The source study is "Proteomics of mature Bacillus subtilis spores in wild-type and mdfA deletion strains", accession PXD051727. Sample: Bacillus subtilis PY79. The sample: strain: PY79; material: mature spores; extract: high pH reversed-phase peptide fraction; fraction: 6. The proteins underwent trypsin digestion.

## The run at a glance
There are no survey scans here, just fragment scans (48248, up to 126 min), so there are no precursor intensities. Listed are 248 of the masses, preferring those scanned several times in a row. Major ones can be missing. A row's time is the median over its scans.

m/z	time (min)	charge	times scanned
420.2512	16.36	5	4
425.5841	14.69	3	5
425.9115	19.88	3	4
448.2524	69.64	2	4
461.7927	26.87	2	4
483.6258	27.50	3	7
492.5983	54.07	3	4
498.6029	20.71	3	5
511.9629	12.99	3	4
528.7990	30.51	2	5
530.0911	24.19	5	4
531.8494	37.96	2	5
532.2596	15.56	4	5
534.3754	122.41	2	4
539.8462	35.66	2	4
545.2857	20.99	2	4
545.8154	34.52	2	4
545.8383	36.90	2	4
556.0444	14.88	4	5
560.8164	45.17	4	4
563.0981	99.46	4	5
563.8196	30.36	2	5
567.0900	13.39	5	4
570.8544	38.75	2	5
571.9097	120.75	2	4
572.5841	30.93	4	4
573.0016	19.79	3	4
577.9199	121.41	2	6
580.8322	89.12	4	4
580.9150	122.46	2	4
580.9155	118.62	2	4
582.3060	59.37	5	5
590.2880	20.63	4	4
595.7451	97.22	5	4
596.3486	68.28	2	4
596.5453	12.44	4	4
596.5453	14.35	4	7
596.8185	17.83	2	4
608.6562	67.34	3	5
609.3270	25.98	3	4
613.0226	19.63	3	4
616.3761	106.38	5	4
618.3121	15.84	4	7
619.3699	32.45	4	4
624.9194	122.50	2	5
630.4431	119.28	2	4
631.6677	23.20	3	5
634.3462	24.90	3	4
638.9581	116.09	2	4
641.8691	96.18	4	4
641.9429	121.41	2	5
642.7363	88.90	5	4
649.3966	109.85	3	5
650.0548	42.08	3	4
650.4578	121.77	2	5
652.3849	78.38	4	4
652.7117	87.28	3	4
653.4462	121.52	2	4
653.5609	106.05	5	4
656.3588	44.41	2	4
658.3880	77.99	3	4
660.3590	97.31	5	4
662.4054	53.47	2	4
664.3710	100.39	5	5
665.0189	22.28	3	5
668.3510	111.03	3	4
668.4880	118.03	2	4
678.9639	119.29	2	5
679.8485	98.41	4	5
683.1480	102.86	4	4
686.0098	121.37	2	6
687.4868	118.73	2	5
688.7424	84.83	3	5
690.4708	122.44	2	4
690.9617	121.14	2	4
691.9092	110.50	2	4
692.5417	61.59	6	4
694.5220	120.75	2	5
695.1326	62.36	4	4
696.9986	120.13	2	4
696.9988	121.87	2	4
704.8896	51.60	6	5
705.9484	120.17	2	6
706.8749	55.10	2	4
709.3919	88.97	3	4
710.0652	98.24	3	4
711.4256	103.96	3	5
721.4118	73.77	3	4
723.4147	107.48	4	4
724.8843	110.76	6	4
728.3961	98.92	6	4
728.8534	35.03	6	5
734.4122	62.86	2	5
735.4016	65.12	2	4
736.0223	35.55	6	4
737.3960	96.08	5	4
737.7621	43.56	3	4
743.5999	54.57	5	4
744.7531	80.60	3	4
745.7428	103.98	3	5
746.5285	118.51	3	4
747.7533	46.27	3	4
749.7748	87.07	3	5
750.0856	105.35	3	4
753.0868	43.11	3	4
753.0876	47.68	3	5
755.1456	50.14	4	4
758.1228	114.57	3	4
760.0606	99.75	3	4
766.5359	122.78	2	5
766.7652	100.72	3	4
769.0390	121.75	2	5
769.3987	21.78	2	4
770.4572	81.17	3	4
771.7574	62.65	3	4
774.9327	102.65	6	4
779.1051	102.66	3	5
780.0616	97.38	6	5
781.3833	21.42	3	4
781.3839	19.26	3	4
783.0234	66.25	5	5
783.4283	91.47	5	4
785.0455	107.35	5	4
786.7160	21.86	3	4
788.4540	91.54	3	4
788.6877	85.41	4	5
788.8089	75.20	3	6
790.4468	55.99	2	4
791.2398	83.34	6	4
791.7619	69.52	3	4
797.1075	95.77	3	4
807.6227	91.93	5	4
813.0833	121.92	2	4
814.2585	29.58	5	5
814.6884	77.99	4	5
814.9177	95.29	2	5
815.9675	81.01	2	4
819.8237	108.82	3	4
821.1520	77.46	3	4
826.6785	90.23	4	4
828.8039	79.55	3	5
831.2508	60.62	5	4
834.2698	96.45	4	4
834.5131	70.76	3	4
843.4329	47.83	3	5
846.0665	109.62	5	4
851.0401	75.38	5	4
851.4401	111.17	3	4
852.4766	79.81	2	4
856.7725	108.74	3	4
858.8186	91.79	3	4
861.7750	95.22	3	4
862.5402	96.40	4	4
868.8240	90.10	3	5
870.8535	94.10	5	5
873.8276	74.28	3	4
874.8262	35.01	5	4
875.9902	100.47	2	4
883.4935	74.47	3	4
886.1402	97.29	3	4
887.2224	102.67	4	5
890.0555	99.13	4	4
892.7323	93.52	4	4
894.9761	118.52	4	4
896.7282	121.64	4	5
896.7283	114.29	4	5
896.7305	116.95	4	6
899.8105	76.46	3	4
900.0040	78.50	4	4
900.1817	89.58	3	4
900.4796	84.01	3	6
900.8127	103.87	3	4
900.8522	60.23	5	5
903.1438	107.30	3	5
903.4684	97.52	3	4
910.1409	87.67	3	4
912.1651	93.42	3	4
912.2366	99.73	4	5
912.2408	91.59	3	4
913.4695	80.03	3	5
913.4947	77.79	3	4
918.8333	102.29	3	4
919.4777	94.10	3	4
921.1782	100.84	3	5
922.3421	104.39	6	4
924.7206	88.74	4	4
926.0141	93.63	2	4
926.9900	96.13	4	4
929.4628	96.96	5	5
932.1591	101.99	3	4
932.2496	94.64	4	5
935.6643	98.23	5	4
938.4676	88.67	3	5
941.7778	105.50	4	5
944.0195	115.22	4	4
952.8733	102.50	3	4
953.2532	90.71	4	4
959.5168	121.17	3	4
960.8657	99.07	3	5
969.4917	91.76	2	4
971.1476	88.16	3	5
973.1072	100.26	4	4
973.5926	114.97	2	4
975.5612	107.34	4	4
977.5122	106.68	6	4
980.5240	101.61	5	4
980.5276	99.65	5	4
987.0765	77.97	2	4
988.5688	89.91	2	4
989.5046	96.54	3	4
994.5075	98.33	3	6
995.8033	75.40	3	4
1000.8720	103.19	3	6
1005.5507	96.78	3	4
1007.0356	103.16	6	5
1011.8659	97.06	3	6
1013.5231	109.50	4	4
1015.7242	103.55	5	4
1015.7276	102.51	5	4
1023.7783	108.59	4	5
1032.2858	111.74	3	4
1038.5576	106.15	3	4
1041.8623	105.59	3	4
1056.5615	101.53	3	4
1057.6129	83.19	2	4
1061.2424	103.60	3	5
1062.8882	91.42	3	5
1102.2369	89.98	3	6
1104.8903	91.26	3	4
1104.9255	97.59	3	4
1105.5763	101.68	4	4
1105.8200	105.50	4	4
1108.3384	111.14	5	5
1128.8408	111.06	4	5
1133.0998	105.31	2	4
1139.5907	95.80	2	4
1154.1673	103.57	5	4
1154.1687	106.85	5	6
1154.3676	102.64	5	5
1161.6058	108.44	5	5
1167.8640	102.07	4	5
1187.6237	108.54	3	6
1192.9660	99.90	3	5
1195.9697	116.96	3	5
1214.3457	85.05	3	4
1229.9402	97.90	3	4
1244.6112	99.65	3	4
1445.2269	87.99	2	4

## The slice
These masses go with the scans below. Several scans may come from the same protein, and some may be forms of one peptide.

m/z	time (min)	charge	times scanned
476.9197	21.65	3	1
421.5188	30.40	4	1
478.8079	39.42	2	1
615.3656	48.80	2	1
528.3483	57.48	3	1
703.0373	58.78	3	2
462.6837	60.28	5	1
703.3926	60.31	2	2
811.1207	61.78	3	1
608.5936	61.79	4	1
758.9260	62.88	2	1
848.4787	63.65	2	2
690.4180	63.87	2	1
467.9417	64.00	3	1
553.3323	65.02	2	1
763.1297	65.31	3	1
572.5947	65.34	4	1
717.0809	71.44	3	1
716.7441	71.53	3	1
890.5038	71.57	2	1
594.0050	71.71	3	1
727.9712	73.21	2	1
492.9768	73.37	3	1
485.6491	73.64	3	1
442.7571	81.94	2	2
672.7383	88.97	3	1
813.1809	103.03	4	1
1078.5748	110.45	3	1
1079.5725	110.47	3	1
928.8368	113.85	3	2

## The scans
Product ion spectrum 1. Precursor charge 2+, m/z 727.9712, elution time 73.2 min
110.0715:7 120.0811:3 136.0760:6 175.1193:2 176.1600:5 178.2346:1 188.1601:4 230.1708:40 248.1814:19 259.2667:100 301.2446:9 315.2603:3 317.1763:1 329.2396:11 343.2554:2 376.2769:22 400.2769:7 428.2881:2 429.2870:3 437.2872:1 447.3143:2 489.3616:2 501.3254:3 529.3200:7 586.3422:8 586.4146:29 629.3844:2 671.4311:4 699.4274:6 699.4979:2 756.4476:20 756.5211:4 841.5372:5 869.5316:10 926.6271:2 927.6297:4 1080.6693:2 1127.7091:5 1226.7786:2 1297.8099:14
Peak assignments: y1 376.28, y2 489.36, y3 586.41, y4 699.50, y5 756.52, y7 926.63, b1 329.24, b2 400.28, b3 529.32, b4 586.34, b5 699.43, b6 756.45, b7 869.53, a1 301.24, a3 501.33, a5 671.43, a7 841.54, cleaved tag 230.17
Leading candidate: (tmt)-VAEGLGLPIK(tmt) - 99%
Protein: Vegetative catalase (katA, P26901)

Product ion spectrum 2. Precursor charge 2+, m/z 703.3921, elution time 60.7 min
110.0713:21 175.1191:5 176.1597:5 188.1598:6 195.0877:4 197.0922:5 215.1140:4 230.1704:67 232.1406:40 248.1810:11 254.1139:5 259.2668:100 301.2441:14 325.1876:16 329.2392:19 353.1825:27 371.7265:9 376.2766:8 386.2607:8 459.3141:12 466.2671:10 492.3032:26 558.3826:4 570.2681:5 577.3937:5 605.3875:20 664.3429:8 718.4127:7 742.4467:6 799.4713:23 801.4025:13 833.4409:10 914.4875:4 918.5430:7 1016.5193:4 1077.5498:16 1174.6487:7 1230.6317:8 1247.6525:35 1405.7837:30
Peak assignments: y1 175.12, y2 232.14, y6 664.34, y7 801.40, y8 914.49, y9 1077.55, b1 329.24, b2 492.30, b3 605.39, b4 742.45, b5 799.47, b8 1174.65, y2-NH3 215.11, a1 301.24, a3 577.39, precursor 1405.78, imm. H 110.07, cleaved tag 230.17
Leading candidate: (tmt)-VYIHGFLDGR - 99%
Protein: 2,3-bisphosphoglycerate-independent phosphoglycerate mutase (gpmI, P39773)

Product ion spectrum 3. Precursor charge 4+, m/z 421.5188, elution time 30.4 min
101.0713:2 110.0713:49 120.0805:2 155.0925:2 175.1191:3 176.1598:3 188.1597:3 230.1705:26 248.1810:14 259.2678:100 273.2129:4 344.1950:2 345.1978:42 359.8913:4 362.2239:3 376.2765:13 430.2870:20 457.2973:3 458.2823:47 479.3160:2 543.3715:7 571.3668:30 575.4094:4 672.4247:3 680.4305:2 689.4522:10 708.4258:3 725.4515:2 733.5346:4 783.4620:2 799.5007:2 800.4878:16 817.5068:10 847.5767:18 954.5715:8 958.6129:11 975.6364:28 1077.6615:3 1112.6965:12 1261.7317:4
Peak assignments: y1 376.28, y2 733.53, y3 847.58, y4 975.64, y5 1112.70, b1 345.20, b2 458.28, b3 571.37, b4 708.43, y4-NH3 958.61, a2 430.29, a3 543.37, a4 680.43, imm. Q 101.07, imm. H 110.07, cleaved tag 230.17
Leading candidate: (tmt)-DIIHQNK(tmt)K(tmt) - 99%
Protein: Probable glycolate oxidase iron-sulfur subunit (glcF, P94534)

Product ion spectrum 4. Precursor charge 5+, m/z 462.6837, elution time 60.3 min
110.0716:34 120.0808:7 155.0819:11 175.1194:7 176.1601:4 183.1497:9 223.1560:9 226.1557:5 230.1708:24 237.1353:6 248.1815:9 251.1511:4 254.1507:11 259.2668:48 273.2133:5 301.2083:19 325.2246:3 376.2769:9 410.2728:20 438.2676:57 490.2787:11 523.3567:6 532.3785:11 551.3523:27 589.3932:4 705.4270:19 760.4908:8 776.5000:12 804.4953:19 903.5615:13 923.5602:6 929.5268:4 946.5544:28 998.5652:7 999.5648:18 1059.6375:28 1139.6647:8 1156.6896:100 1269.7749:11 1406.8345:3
Peak assignments: y1 175.12, y2 532.38, y4 760.49, y6 946.55, y7 1059.64, y8 1156.69, y9 1269.77, y10 1406.83, b1 301.21, b2 438.27, b3 551.35, b5 705.43, b6 804.50, b7 903.56, y6-NH3 929.53, y8-NH3 1139.66, a1 273.21, a2 410.27, a3 523.36, a6 776.50, internal PG 155.08, internal HI-CO 223.16, internal VH 237.14, internal HI 251.15, internal PGV 254.15, internal PGVVH 490.28, imm. H 110.07, cleaved tag 230.17
Leading candidate: (tmt)-AHIPGVVHIPLGEVEK(tmt)R - 99%
Protein: Putative sulfur carrier protein YrkF (yrkF, P54433)

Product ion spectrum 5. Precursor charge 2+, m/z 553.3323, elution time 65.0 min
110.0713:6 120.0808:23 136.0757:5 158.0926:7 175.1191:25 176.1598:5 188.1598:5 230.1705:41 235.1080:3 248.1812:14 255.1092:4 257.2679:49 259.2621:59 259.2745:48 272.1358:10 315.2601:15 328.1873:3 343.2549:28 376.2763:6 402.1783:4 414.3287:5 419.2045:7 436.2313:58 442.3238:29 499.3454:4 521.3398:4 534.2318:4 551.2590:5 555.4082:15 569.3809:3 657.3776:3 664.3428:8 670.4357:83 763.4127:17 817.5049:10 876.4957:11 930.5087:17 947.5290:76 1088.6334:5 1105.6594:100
Peak assignments: y1 175.12, y3 436.23, y4 551.26, y5 664.34, y6 763.41, b1 343.25, b2 442.32, b3 555.41, b4 670.44, b5 817.50, y1-NH3 158.09, y2-NH3 272.14, y3-NH3 419.20, y4-NH3 534.23, a1 315.26, a2 414.33, precursor 1105.66, internal VID 328.19, imm. F 120.08, cleaved tag 230.17
Leading candidate: (tmt)-LVIDFNR - 99%
Protein: Uncharacterized membrane protein YuiD (yuiD, O32107)

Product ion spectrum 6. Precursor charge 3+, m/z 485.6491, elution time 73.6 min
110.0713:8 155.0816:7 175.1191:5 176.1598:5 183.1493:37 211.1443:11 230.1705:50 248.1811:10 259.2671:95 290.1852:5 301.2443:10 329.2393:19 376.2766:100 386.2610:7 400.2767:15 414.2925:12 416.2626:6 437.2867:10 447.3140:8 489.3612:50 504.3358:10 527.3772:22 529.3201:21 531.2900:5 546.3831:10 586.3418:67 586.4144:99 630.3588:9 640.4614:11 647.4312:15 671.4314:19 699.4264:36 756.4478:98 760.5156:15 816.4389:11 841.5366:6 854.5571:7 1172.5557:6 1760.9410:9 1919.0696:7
The same neutral mass as scan 1, at another charge and at about the same time. Shared peaks include that scan's b2, b3, b4, b5, b6, y1, y2 and y3.
Peak assignments: y1 376.28, y2 489.36, y3 586.41, b1 329.24, b2 400.28, b3 529.32, b4 586.34, b5 699.43, b6 756.45, a1 301.24, a5 671.43, internal LP-CO 183.15, internal LP 211.14, cleaved tag 230.17
Leading candidate: (tmt)-VAEGLGLPIK(tmt) - 99%
Protein: Vegetative catalase (katA, P26901)

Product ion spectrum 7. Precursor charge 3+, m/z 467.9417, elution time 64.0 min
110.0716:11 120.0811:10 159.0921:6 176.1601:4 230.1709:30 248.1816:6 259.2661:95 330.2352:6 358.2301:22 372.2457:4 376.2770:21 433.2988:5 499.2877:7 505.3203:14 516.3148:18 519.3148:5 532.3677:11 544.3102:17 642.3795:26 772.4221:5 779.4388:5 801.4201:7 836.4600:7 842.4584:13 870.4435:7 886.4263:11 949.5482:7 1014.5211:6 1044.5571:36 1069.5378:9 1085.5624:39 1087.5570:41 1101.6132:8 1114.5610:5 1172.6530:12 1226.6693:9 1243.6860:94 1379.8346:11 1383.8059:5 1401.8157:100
Peak assignments: y1 376.28, y2 433.30, y3 532.37, y8 1101.61, b2 372.25, b3 519.31, precursor 1401.82, imm. F 120.08, cleaved tag 230.17
Leading candidate: (tmt)-AAFLSEVGK(tmt) + a sodium ion in place of a proton (+21.982 Da) (site open) - 40%
Protein: Vegetative catalase (katA, P26901), if the peptide is right

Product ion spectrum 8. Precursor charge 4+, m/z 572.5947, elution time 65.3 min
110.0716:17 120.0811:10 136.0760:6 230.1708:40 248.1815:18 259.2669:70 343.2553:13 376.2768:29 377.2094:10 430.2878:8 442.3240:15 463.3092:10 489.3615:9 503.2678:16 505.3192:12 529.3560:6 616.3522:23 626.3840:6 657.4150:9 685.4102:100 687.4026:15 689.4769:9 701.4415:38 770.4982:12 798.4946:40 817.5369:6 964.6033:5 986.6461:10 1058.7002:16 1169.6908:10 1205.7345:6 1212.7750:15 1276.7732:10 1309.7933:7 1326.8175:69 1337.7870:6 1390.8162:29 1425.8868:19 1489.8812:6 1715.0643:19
Peak assignments: y1 376.28, y2 505.32, y4 701.44, y5 1058.70, y6 1205.73, y7 1276.77, y8 1390.82, y9 1489.88, b1 343.26, b2 442.32, b4 685.41, b5 798.49, y7-CH4SO 1212.78, y8-CH4SO 1326.82, y8-NH3++ 687.40, y9-CH4SO 1425.89, a4 657.42, a5 770.50, cleaved tag 230.17
Leading candidate: (tmt)-LVENIVNAM(ox)K(tmt)PVEK(tmt) - 99%
Protein: Vegetative catalase (katA, P26901)
Further peaks fit a co-eluting peptide: (tmt)-GTDLHFQSLIK(tmt), 3+, precursor 573.01. Ions: y2 489.36, b3 503.27, b4 616.35, y4 689.48, y5 817.54, y6 964.60

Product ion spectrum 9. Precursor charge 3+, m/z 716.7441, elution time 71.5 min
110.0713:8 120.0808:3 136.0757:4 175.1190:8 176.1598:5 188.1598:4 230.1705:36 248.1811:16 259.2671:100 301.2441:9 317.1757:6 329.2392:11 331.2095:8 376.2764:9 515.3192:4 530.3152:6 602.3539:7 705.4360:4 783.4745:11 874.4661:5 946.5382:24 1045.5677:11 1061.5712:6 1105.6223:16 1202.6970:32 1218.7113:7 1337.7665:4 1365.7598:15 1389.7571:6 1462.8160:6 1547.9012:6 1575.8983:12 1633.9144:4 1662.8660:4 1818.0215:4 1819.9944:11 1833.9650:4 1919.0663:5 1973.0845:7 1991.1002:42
Peak assignments: y1 175.12, y3 331.21, y7 783.47, y8 946.54, y9 1061.57, y12 1633.91, y13 1819.99, b1 329.24, b2 515.32, b3 602.35, b6 1202.70, b7 1365.76, b8 1462.82, b9 1575.90, b11 1818.02, a1 301.24, a7 1337.77, a9 1547.90, imm. Y 136.08, cleaved tag 230.17
Leading candidate: (tmt)-VWSQK(tmt)DYPLIEVGR - 99%
Protein: Vegetative catalase (katA, P26901)

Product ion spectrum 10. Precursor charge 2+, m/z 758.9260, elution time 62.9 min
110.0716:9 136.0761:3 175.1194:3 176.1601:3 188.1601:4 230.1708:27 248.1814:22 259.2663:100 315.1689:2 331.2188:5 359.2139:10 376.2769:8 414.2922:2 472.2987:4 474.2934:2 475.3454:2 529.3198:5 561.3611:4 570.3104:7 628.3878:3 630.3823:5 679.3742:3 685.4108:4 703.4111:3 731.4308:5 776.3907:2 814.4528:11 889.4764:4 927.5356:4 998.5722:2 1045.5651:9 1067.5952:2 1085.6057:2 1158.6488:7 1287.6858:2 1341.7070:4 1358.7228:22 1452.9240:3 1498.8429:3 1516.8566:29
Peak assignments: y1 175.12, y7 703.41, y9 889.48, y11 1045.57, y12 1158.65, b1 359.21, b2 472.30, b3 529.32, b4 628.39, b5 685.41, b6 814.45, b7 927.54, b8 998.57, b9 1085.61, b9-H2O 1067.60, a1 331.22, precursor 1516.86, cleaved tag 230.17
Leading candidate: (tmt)-EIGVGEIASISGR - 90%
Protein: 2,3-bisphosphoglycerate-independent phosphoglycerate mutase (gpmI, P39773)

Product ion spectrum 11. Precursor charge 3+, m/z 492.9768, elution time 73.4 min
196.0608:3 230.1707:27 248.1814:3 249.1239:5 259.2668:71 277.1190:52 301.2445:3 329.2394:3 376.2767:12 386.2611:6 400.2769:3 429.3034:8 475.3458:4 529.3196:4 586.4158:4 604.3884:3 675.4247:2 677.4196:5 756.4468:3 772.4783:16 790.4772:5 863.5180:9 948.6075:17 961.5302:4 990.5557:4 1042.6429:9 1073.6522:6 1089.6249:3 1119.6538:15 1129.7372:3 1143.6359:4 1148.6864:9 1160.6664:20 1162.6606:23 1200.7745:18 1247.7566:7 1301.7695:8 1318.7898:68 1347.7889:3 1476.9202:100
Peak assignments: none made
Leading candidate: no confident match

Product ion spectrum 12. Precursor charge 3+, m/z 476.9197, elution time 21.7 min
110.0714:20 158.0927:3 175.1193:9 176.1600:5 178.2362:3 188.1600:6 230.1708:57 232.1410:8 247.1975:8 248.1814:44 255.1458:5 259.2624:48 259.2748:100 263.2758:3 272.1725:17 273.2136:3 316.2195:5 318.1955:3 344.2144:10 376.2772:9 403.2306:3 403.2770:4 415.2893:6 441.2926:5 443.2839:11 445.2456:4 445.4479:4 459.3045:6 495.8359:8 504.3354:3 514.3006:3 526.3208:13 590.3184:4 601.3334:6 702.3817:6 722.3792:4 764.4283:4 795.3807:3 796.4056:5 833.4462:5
Peak assignments: y1 175.12, y2 272.17, y4 514.30, y5 601.33, y6 702.38, b1 344.21, b2 443.28, b3 590.32, y1-NH3 158.09, y2-NH3 255.15, b3-CH4SO 526.32, b5-CH4SO 764.43, a1 316.22, a2 415.29, imm. H 110.07, cleaved tag 230.17
Leading candidate: (tmt)-NVM(ox)HTSLEPR - 99%
Protein: Probable glycolate oxidase iron-sulfur subunit (glcF, P94534)

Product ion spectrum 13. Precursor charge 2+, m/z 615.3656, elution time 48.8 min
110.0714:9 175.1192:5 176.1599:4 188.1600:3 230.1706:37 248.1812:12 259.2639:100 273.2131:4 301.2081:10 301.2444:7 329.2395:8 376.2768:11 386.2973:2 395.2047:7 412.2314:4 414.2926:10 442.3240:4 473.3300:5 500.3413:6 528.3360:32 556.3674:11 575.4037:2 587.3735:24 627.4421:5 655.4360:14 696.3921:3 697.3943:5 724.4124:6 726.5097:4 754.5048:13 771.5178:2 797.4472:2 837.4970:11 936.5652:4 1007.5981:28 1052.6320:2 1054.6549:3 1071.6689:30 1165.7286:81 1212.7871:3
Peak assignments: y1 175.12, b1 329.24, b2 442.32, b3 556.37, b4 655.44, b5 754.50, y4-CH4SO 412.23, y7-CH4SO 724.41, y8-CH4SO 837.50, a1 301.24, a4 627.44, a5 726.51, cleaved tag 230.17
Leading candidate: (tmt)-VINVVPGM(ox)R - 90%
Protein: Putative sulfur carrier protein YrkF (yrkF, P54433)

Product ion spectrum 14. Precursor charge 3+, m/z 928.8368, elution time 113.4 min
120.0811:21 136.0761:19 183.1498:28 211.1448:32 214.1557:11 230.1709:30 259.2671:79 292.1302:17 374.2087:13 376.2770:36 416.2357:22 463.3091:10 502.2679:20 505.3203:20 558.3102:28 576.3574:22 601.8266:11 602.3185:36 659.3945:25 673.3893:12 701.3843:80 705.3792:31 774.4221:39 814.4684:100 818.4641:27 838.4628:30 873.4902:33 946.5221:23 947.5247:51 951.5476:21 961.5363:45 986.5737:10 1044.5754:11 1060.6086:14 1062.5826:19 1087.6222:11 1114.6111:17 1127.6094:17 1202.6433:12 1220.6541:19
Peak assignments: y1 376.28, y2 505.32, y3 576.36, b2 416.24, b3 602.32, b4 701.38, b5 814.47, b6 961.54, b7 1062.58, b9 1220.65, y4-CH4SO 659.39, y4-H2O 705.38, y5-CH4SO 774.42, y6-CH4SO 873.49, y7-CH4SO 986.57, y8-CH4SO 1087.62, b7-H2O 1044.58, b9-H2O 1202.64, a4 673.39, imm. F 120.08, cleaved tag 230.17
Leading candidate: (tmt)-ADWVIFTTGIGLETLVDM(ox)AEK(tmt) via the M+1 peak - 99%
Protein: Uncharacterized protein YjjA (yjjA, O34394)

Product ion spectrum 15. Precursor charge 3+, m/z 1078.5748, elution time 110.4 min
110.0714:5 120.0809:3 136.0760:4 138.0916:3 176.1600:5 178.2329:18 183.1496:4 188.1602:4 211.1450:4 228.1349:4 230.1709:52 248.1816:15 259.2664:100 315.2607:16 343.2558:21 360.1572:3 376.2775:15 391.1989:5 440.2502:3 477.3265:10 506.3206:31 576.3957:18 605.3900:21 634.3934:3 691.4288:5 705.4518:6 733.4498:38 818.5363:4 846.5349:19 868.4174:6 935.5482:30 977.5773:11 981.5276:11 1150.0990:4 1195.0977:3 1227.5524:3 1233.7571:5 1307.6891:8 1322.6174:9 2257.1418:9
Peak assignments: y1 376.28, y2 477.33, y3 576.40, y4 691.43, y6 935.55, y17 2257.14, b1 343.26, b2 506.32, b3 605.39, b4 733.45, b5 846.53, b6 977.58, b17++ 1150.10, a1 315.26, a4 705.45, a5 818.54, internal PL-CO 183.15, internal PL 211.15, internal VQ 228.13, internal FDP 360.16, internal YVQ 391.20, imm. F 120.08, imm. Y 136.08, cleaved tag 230.17
Leading candidate: (tmt)-LYVQIMPLEDANTYRFDPFDVTK(tmt) - 99%
Protein: Vegetative catalase (katA, P26901)

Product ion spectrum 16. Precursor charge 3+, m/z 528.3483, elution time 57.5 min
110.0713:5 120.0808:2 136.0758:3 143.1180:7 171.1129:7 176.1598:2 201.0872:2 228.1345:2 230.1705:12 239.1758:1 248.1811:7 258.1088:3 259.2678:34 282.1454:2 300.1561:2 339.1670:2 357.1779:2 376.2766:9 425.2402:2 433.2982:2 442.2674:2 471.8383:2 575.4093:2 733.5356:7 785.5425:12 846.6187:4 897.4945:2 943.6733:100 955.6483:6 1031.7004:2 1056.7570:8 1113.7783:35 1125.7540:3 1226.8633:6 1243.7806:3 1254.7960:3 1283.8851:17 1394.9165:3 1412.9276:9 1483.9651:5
Peak assignments: y1 376.28, y2 733.54, y3 846.62, y4 943.67, y5 1056.76, y6 1113.78, y7 1226.86, y8 1283.89, y9 1412.93, y10 1483.97, b2 171.11, b3 300.16, b4 357.18, y9-H2O 1394.92, b3-H2O 282.15, b4-H2O 339.17, a2 143.12, internal AE 201.09, internal GLG 228.13, internal AEG 258.11, cleaved tag 230.17
Leading candidate: VAEGLGLPIK(tmt)K(tmt) - 99%
Protein: Vegetative catalase (katA, P26901)

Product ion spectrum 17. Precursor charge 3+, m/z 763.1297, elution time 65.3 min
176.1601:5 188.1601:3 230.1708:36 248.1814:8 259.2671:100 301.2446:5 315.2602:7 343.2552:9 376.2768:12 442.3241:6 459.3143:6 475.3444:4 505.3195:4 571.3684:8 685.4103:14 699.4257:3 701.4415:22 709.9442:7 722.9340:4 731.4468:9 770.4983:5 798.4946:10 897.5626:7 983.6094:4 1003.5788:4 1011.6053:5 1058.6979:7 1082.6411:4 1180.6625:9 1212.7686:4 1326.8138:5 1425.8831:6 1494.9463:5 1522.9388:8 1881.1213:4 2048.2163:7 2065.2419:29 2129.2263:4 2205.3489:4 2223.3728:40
The same neutral mass as scan 8, at another charge and at about the same time. Recurring here: scan 8's b1, b2, b4, b5, y1, y2, y4 and y5.
Peak assignments: y1 376.28, y2 505.32, y4 701.44, y5 1058.70, b1 343.26, b2 442.32, b3 571.37, b4 685.41, b5 798.49, b6 897.56, b7 1011.61, b8 1082.64, y7-CH4SO 1212.77, y8-CH4SO 1326.81, y9-CH4SO 1425.88, y13-CH4SO 1881.12, b10-CH4SO 1522.94, a1 315.26, a5 770.50, a7 983.61, cleaved tag 230.17
Leading candidate: (tmt)-LVENIVNAM(ox)K(tmt)PVEK(tmt) - 99%
Protein: Vegetative catalase (katA, P26901)

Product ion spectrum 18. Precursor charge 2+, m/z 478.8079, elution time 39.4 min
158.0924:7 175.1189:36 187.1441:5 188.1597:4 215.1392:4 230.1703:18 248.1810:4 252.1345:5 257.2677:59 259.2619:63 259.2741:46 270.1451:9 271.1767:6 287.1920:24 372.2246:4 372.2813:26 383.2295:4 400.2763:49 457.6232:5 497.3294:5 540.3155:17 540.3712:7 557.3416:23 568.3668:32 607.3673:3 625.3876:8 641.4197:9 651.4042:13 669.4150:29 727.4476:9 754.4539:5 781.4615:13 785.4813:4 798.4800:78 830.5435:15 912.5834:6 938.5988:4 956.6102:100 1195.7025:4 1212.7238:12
Peak assignments: y1 175.12, y5 557.34, b1 287.19, b2 400.28, b3 497.33, b4 568.37, b5 669.42, y1-NH3 158.09, y2-NH3 271.18, y3-NH3 372.22, y5-NH3 540.32, b5-H2O 651.40, a2 372.28, a4 540.37, a5 641.42, precursor 956.61, internal PAT-H2O 252.13, internal PAT 270.15, internal IPAT 383.23, cleaved tag 230.17
Leading candidate: (tmt)-GIPATLR - 99%
Protein: Vegetative catalase (katA, P26901)

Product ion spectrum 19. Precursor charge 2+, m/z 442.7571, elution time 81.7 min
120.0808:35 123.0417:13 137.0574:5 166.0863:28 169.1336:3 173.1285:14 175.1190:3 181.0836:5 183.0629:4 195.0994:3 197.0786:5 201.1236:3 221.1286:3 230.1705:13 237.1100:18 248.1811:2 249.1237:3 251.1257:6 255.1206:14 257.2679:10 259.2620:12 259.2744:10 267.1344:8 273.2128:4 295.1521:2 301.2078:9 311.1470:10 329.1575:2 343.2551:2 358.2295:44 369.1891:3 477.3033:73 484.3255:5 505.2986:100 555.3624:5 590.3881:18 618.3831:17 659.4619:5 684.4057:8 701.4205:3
Peak assignments: none made
Leading candidate: none found

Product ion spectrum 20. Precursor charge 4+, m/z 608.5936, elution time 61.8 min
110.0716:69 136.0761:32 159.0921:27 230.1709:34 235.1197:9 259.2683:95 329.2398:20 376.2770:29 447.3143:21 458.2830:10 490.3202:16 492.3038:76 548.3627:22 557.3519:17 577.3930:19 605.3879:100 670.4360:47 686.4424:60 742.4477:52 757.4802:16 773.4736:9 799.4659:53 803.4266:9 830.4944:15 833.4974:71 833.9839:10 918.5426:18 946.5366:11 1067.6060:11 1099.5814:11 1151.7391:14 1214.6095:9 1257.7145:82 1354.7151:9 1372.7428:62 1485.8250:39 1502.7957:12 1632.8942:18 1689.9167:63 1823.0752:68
Against scan 2, the neutral mass is about 1025.58 Da heavier. The peaks in common include scan 2's b1, b2, b3, b4 and b5. Shifted by that mass: scan 2's y2 to 1257.71 (y10 here), y6 to 1689.92 (y14 here).
Peak assignments: y1 376.28, y2 447.31, y3 548.36, y5 773.47, y6 830.49, y10 1257.71, y11 1372.74, y12 1485.83, y13 1632.89, y14 1689.92, b1 329.24, b2 492.30, b3 605.39, b4 742.45, b5 799.47, b6 946.54, b11 1502.80, a3 577.39, a6 918.54, imm. H 110.07, imm. Y 136.08, cleaved tag 230.17
Leading candidate: (tmt)-VYIHGFLDGRDVGPQTAK(tmt) - 99%
Protein: 2,3-bisphosphoglycerate-independent phosphoglycerate mutase (gpmI, P39773)

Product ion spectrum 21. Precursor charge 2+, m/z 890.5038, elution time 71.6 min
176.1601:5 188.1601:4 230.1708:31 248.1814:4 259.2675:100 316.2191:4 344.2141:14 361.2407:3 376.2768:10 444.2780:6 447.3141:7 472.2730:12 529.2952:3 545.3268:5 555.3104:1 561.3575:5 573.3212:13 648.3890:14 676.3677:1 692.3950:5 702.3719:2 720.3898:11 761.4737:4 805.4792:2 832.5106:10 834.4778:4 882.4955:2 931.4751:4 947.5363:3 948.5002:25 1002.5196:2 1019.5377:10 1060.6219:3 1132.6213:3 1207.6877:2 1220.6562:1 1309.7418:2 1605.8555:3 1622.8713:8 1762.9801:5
Peak assignments: y1 376.28, y2 447.31, y3 561.36, y4 648.39, y5 761.47, y6 832.51, y7 947.54, y8 1060.62, y9 1207.69, b1 344.21, b2 472.27, b3 573.32, b4 720.39, b6 948.50, b7 1019.54, b8 1132.62, b3-H2O 555.31, b4-H2O 702.37, b6-NH3 931.48, b7-NH3 1002.52, a1 316.22, a2 444.28, a3 545.33, a4 692.40, cleaved tag 230.17
Leading candidate: (tmt)-NQTFLDAISNAK(tmt) - 99%
Protein: 2,3-bisphosphoglycerate-independent phosphoglycerate mutase (gpmI, P39773)

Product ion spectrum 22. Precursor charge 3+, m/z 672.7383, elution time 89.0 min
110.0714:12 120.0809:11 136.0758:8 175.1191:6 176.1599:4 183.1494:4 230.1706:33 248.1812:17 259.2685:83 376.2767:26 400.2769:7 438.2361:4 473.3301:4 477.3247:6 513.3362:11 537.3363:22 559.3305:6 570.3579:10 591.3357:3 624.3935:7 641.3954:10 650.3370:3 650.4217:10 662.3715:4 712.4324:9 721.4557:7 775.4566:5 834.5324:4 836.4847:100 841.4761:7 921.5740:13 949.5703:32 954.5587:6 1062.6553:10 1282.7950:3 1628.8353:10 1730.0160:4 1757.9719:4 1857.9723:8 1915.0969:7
Peak assignments: y1 376.28, y2 513.34, y3 570.36, y4 641.40, y5 712.43, y6 841.48, y7 954.56, b2 400.28, b3 537.34, b4 650.42, b5 721.46, b6 836.48, b7 949.57, b8 1062.66, a7 921.57, imm. H 110.07, cleaved tag 230.17
Leading candidate: (tmt)-AVHLADLLLEAAGHK(tmt) - 99%
Protein: Probable glycolate oxidase iron-sulfur subunit (glcF, P94534)

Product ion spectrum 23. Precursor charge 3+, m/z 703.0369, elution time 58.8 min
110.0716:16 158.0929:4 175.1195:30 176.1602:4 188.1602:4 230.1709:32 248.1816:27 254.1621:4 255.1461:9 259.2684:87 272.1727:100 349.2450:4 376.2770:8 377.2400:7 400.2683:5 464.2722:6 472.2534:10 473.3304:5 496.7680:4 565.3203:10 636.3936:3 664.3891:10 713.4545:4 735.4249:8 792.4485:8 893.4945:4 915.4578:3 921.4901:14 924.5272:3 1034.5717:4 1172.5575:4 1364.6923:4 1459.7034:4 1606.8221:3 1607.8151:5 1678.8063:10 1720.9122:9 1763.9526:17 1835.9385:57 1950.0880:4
Peak assignments: y1 175.12, y2 272.17, b1 377.24, b2 464.27, b3 565.32, b4 664.39, b5 735.42, b6 792.45, b7 921.49, b8 1034.57, b12 1364.69, b15 1720.91, b16 1835.94, y1-NH3 158.09, y2-H2O 254.16, y2-NH3 255.15, a1 349.25, a4 636.39, a7 893.49, internal DTVR 472.25, cleaved tag 230.17
Leading candidate: (tmt)-FSTVAGELGSADTVRDPR - 99%
Protein: Vegetative catalase (katA, P26901)

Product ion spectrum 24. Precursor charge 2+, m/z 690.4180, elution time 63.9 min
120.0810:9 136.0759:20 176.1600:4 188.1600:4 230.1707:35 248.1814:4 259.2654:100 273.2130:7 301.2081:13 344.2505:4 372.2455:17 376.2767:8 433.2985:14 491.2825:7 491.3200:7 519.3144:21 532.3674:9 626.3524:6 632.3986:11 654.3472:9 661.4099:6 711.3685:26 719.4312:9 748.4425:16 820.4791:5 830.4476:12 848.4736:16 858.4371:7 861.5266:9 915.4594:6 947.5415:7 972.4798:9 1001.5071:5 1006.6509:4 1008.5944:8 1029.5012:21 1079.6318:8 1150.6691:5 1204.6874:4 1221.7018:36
Peak assignments: y1 376.28, y2 433.30, y3 532.37, y4 661.41, y5 748.44, y6 861.53, y7 1008.59, y8 1079.63, b1 301.21, b2 372.25, b3 519.31, b4 632.40, b5 719.43, b6 848.47, b7 947.54, a1 273.21, a2 344.25, a3 491.32, a6 820.48, imm. F 120.08, cleaved tag 230.17
Leading candidate: (tmt)-AAFLSEVGK(tmt) - 99%
Protein: Vegetative catalase (katA, P26901)

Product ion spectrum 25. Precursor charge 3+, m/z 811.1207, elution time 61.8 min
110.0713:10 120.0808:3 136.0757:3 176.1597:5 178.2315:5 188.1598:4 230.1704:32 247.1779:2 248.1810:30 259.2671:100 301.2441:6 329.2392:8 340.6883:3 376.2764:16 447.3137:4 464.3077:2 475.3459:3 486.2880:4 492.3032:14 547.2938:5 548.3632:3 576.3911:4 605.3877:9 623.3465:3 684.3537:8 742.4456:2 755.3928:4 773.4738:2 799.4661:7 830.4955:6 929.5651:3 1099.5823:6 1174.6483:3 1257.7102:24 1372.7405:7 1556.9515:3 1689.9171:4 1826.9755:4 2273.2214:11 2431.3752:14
The same neutral mass as scan 20, in a different charge state and at about the same time. Recurring here: that scan's y1, y2, y3, y5, y6, y10, y11 and y14.
Peak assignments: y1 376.28, y2 447.31, y3 548.36, y5 773.47, y6 830.50, y7 929.57, y10 1257.71, y11 1372.74, y14 1689.92, y15 1826.98, b1 329.24, b2 492.30, b3 605.39, b4 742.45, b5 799.47, b8 1174.65, a1 301.24, a2 464.31, imm. H 110.07, imm. F 120.08, imm. Y 136.08, cleaved tag 230.17
Leading candidate: (tmt)-VYIHGFLDGRDVGPQTAK(tmt) - 99%
Protein: 2,3-bisphosphoglycerate-independent phosphoglycerate mutase (gpmI, P39773)

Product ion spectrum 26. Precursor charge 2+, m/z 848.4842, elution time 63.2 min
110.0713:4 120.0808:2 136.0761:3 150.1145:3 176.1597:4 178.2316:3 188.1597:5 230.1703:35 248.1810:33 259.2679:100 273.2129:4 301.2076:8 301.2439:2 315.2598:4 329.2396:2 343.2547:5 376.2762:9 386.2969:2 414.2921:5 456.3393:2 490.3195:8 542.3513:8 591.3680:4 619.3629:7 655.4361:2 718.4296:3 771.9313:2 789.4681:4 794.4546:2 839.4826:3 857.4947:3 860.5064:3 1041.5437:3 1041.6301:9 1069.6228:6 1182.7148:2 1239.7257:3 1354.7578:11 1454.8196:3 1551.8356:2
Peak assignments: y1 376.28, y2 490.32, y3 591.37, y5 839.48, y7 1041.54, b1 301.21, b2 414.29, b3 542.35, b4 655.44, b6 857.49, a1 273.21, a2 386.30, imm. F 120.08, cleaved tag 230.17
Leading candidate: (tmt)-AIQISN(deam)TFTNK(tmt) - 95%
Protein: 2,3-bisphosphoglycerate-independent phosphoglycerate mutase (gpmI, P39773)

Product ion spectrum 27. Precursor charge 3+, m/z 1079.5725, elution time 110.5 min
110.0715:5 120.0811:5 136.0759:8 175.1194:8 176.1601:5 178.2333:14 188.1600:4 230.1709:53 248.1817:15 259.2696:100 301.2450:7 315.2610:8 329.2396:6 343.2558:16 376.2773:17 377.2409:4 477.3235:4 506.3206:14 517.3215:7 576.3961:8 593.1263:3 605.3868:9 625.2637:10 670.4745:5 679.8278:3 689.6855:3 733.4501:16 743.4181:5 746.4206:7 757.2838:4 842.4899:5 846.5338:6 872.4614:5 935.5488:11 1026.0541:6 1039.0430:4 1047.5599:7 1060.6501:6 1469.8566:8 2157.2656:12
Peak assignments: y1 376.28, y2 477.32, y3 576.40, y6 935.55, b1 343.26, b2 506.32, b3 605.39, b4 733.45, b5 846.53, a1 315.26, imm. F 120.08, imm. Y 136.08, cleaved tag 230.17
Leading candidate: (tmt)-LYVQIMPLEDANTYRFDPFDVTK(tmt) via the M+3 peak - 85%
Protein: Vegetative catalase (katA, P26901)

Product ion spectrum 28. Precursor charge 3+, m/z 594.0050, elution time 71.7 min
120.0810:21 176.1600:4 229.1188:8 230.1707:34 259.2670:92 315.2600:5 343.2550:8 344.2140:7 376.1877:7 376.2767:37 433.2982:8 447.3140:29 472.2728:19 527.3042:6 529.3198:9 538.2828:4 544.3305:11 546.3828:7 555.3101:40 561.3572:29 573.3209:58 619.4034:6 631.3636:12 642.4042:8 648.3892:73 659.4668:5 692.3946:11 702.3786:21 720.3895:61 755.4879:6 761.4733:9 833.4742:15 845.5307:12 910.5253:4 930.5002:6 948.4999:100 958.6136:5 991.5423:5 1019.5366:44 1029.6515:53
The same neutral mass as scan 21, in a different charge state and at about the same time. The peaks in common include that scan's b4, b6, b7, y1, y2, y3, y4 and y5.
Peak assignments: y1 376.28, y2 447.31, y3 561.36, y4 648.39, y5 761.47, b1 344.21, b2 472.27, b3 573.32, b4 720.39, b5 833.47, b6 948.50, b7 1019.54, y3-NH3 544.33, y4-NH3 631.36, b3-H2O 555.31, b4-H2O 702.38, a4 692.39, a7 991.54, internal LD 229.12, internal FLD 376.19, imm. F 120.08, cleaved tag 230.17
Leading candidate: (tmt)-NQTFLDAISNAK(tmt) - 99%
Protein: 2,3-bisphosphoglycerate-independent phosphoglycerate mutase (gpmI, P39773)

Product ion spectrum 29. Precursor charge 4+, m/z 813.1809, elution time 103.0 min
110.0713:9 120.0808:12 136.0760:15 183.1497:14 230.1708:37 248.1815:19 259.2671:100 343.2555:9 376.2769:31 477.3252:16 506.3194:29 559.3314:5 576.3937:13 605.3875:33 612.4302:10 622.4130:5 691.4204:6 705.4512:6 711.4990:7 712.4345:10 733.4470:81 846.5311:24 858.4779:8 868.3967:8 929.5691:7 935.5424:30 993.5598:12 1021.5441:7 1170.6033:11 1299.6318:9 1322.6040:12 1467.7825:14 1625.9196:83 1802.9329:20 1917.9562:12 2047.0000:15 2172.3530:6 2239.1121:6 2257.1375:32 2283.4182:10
Compared with scan 15, the neutral mass is about 15.99 Da heavier. The peaks in common include that scan's b4, b5, y1, y2, y3, y4, y6 and y17. Shifted by that mass: that scan's b6 to 993.56.
Peak assignments: y1 376.28, y2 477.33, y3 576.39, y4 691.42, y6 935.54, y13 1802.93, y14 1917.96, y15 2047.00, y17 2257.14, b1 343.26, b2 506.32, b3 605.39, b4 733.45, b5 846.53, b6 993.56, y17-H2O 2239.11, b6-CH4SO 929.57, a4 705.45, imm. F 120.08, imm. Y 136.08, cleaved tag 230.17
Leading candidate: (tmt)-LYVQIM(ox)PLEDANTYRFDPFDVTK(tmt) - 99%
Protein: Vegetative catalase (katA, P26901)

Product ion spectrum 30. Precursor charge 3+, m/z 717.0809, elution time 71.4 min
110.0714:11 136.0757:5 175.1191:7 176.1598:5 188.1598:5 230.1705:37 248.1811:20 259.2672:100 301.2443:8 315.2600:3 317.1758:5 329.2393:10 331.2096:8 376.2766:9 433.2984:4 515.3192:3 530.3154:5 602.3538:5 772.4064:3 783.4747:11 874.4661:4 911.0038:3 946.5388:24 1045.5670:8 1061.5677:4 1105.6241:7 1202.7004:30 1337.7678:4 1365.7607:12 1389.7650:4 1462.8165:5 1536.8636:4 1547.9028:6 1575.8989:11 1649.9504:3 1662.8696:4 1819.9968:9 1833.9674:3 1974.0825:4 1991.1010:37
Peak assignments: y1 175.12, y3 331.21, y7 783.47, y8 946.54, y9 1061.57, y13 1820.00, b1 329.24, b2 515.32, b3 602.35, b6 1202.70, b7 1365.76, b8 1462.82, b9 1575.90, a1 301.24, a7 1337.77, a9 1547.90, imm. Y 136.08, cleaved tag 230.17
Leading candidate: (tmt)-VWSQK(tmt)DYPLIEVGR via the M+1 peak - 99%
Protein: Vegetative catalase (katA, P26901)

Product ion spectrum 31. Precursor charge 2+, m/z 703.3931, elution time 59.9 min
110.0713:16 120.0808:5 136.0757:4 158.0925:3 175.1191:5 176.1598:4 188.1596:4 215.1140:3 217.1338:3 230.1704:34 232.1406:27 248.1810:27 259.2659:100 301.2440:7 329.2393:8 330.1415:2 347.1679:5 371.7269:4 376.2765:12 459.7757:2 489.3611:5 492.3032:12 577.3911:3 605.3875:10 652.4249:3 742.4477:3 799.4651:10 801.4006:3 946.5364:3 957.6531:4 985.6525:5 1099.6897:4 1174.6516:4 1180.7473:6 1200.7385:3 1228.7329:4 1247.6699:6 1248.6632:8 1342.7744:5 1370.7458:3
Same precursor as scan 2. The peaks in common include scan 2's b2, b3, b4, b5, b8, y1, y2 and y7.
Peak assignments: y1 175.12, y2 232.14, y3 347.17, y7 801.40, b1 329.24, b2 492.30, b3 605.39, b4 742.45, b5 799.47, b6 946.54, b8 1174.65, y1-NH3 158.09, y2-NH3 215.11, y3-NH3 330.14, a1 301.24, a3 577.39, imm. H 110.07, imm. F 120.08, imm. Y 136.08, cleaved tag 230.17
Leading candidate: (tmt)-VYIHGFLDGR - 99%
Protein: 2,3-bisphosphoglycerate-independent phosphoglycerate mutase (gpmI, P39773)

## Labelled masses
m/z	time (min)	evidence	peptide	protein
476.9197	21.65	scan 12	(tmt)-NVM(ox)HTSLEPR	glcF
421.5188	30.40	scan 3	(tmt)-DIIHQNK(tmt)K(tmt)	glcF
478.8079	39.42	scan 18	(tmt)-GIPATLR	katA
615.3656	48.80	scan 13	(tmt)-VINVVPGM(ox)R	yrkF
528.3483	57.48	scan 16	VAEGLGLPIK(tmt)K(tmt)	katA
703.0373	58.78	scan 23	(tmt)-FSTVAGELGSADTVRDPR	katA
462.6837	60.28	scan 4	(tmt)-AHIPGVVHIPLGEVEK(tmt)R	yrkF
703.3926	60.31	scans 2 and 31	(tmt)-VYIHGFLDGR	gpmI
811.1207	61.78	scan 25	(tmt)-VYIHGFLDGRDVGPQTAK(tmt)	gpmI
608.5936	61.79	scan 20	(tmt)-VYIHGFLDGRDVGPQTAK(tmt)	gpmI
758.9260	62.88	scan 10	(tmt)-EIGVGEIASISGR	gpmI
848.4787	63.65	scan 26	(tmt)-AIQISN(deam)TFTNK(tmt)	gpmI
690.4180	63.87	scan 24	(tmt)-AAFLSEVGK(tmt)	katA
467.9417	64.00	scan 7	(tmt)-AAFLSEVGK(tmt) plus a sodium ion in place of a proton (+21.982 Da), site not determined (only a guess)	katA, if the peptide is right
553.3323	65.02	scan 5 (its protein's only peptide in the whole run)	(tmt)-LVIDFNR	yuiD (rests on one peptide)
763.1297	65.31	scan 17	(tmt)-LVENIVNAM(ox)K(tmt)PVEK(tmt)	katA
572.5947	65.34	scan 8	(tmt)-LVENIVNAM(ox)K(tmt)PVEK(tmt)	katA
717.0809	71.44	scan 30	(tmt)-VWSQK(tmt)DYPLIEVGR via the M+1 peak	katA
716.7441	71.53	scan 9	(tmt)-VWSQK(tmt)DYPLIEVGR	katA
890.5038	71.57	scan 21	(tmt)-NQTFLDAISNAK(tmt)	gpmI
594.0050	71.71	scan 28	(tmt)-NQTFLDAISNAK(tmt)	gpmI
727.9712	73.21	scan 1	(tmt)-VAEGLGLPIK(tmt)	katA
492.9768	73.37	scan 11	unknown	-
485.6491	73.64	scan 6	(tmt)-VAEGLGLPIK(tmt)	katA
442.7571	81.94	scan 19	unknown	-
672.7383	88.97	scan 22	(tmt)-AVHLADLLLEAAGHK(tmt)	glcF
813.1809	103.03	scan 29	(tmt)-LYVQIM(ox)PLEDANTYRFDPFDVTK(tmt)	katA
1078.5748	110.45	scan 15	(tmt)-LYVQIMPLEDANTYRFDPFDVTK(tmt)	katA
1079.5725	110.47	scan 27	(tmt)-LYVQIMPLEDANTYRFDPFDVTK(tmt) via the M+3 peak	katA
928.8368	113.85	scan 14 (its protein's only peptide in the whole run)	(tmt)-ADWVIFTTGIGLETLVDM(ox)AEK(tmt) via the M+1 peak	yjjA (rests on one peptide)

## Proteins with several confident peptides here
- Scans 1, 6, 8, 9, 15, 16, 17, 18, 23, 24, 27, 29 and 30: 8 peptides of Vegetative catalase (katA, P26901). These scans cover residues 76-84, 92-109, 183-189, 258-294, 436-449 and 471-481 of its 483 residues. Scan 7 may belong here too.
- Scans 2, 10, 20, 21, 25, 26, 28 and 31: 5 peptides of 2,3-bisphosphoglycerate-independent phosphoglycerate mutase (gpmI, P39773). These scans cover residues 94-105, 144-161, 173-185 and 265-275 of its 511 residues.
- Scans 3, 12 and 22: 3 peptides of Probable glycolate oxidase iron-sulfur subunit (glcF, P94534). These scans cover residues 103-110, 339-348 and 428-442 of its 444 residues.
- Scans 4 and 13: 2 peptides of Putative sulfur carrier protein YrkF (yrkF, P54433). These scans cover residues 119-135 and 170-178 of its 185 residues.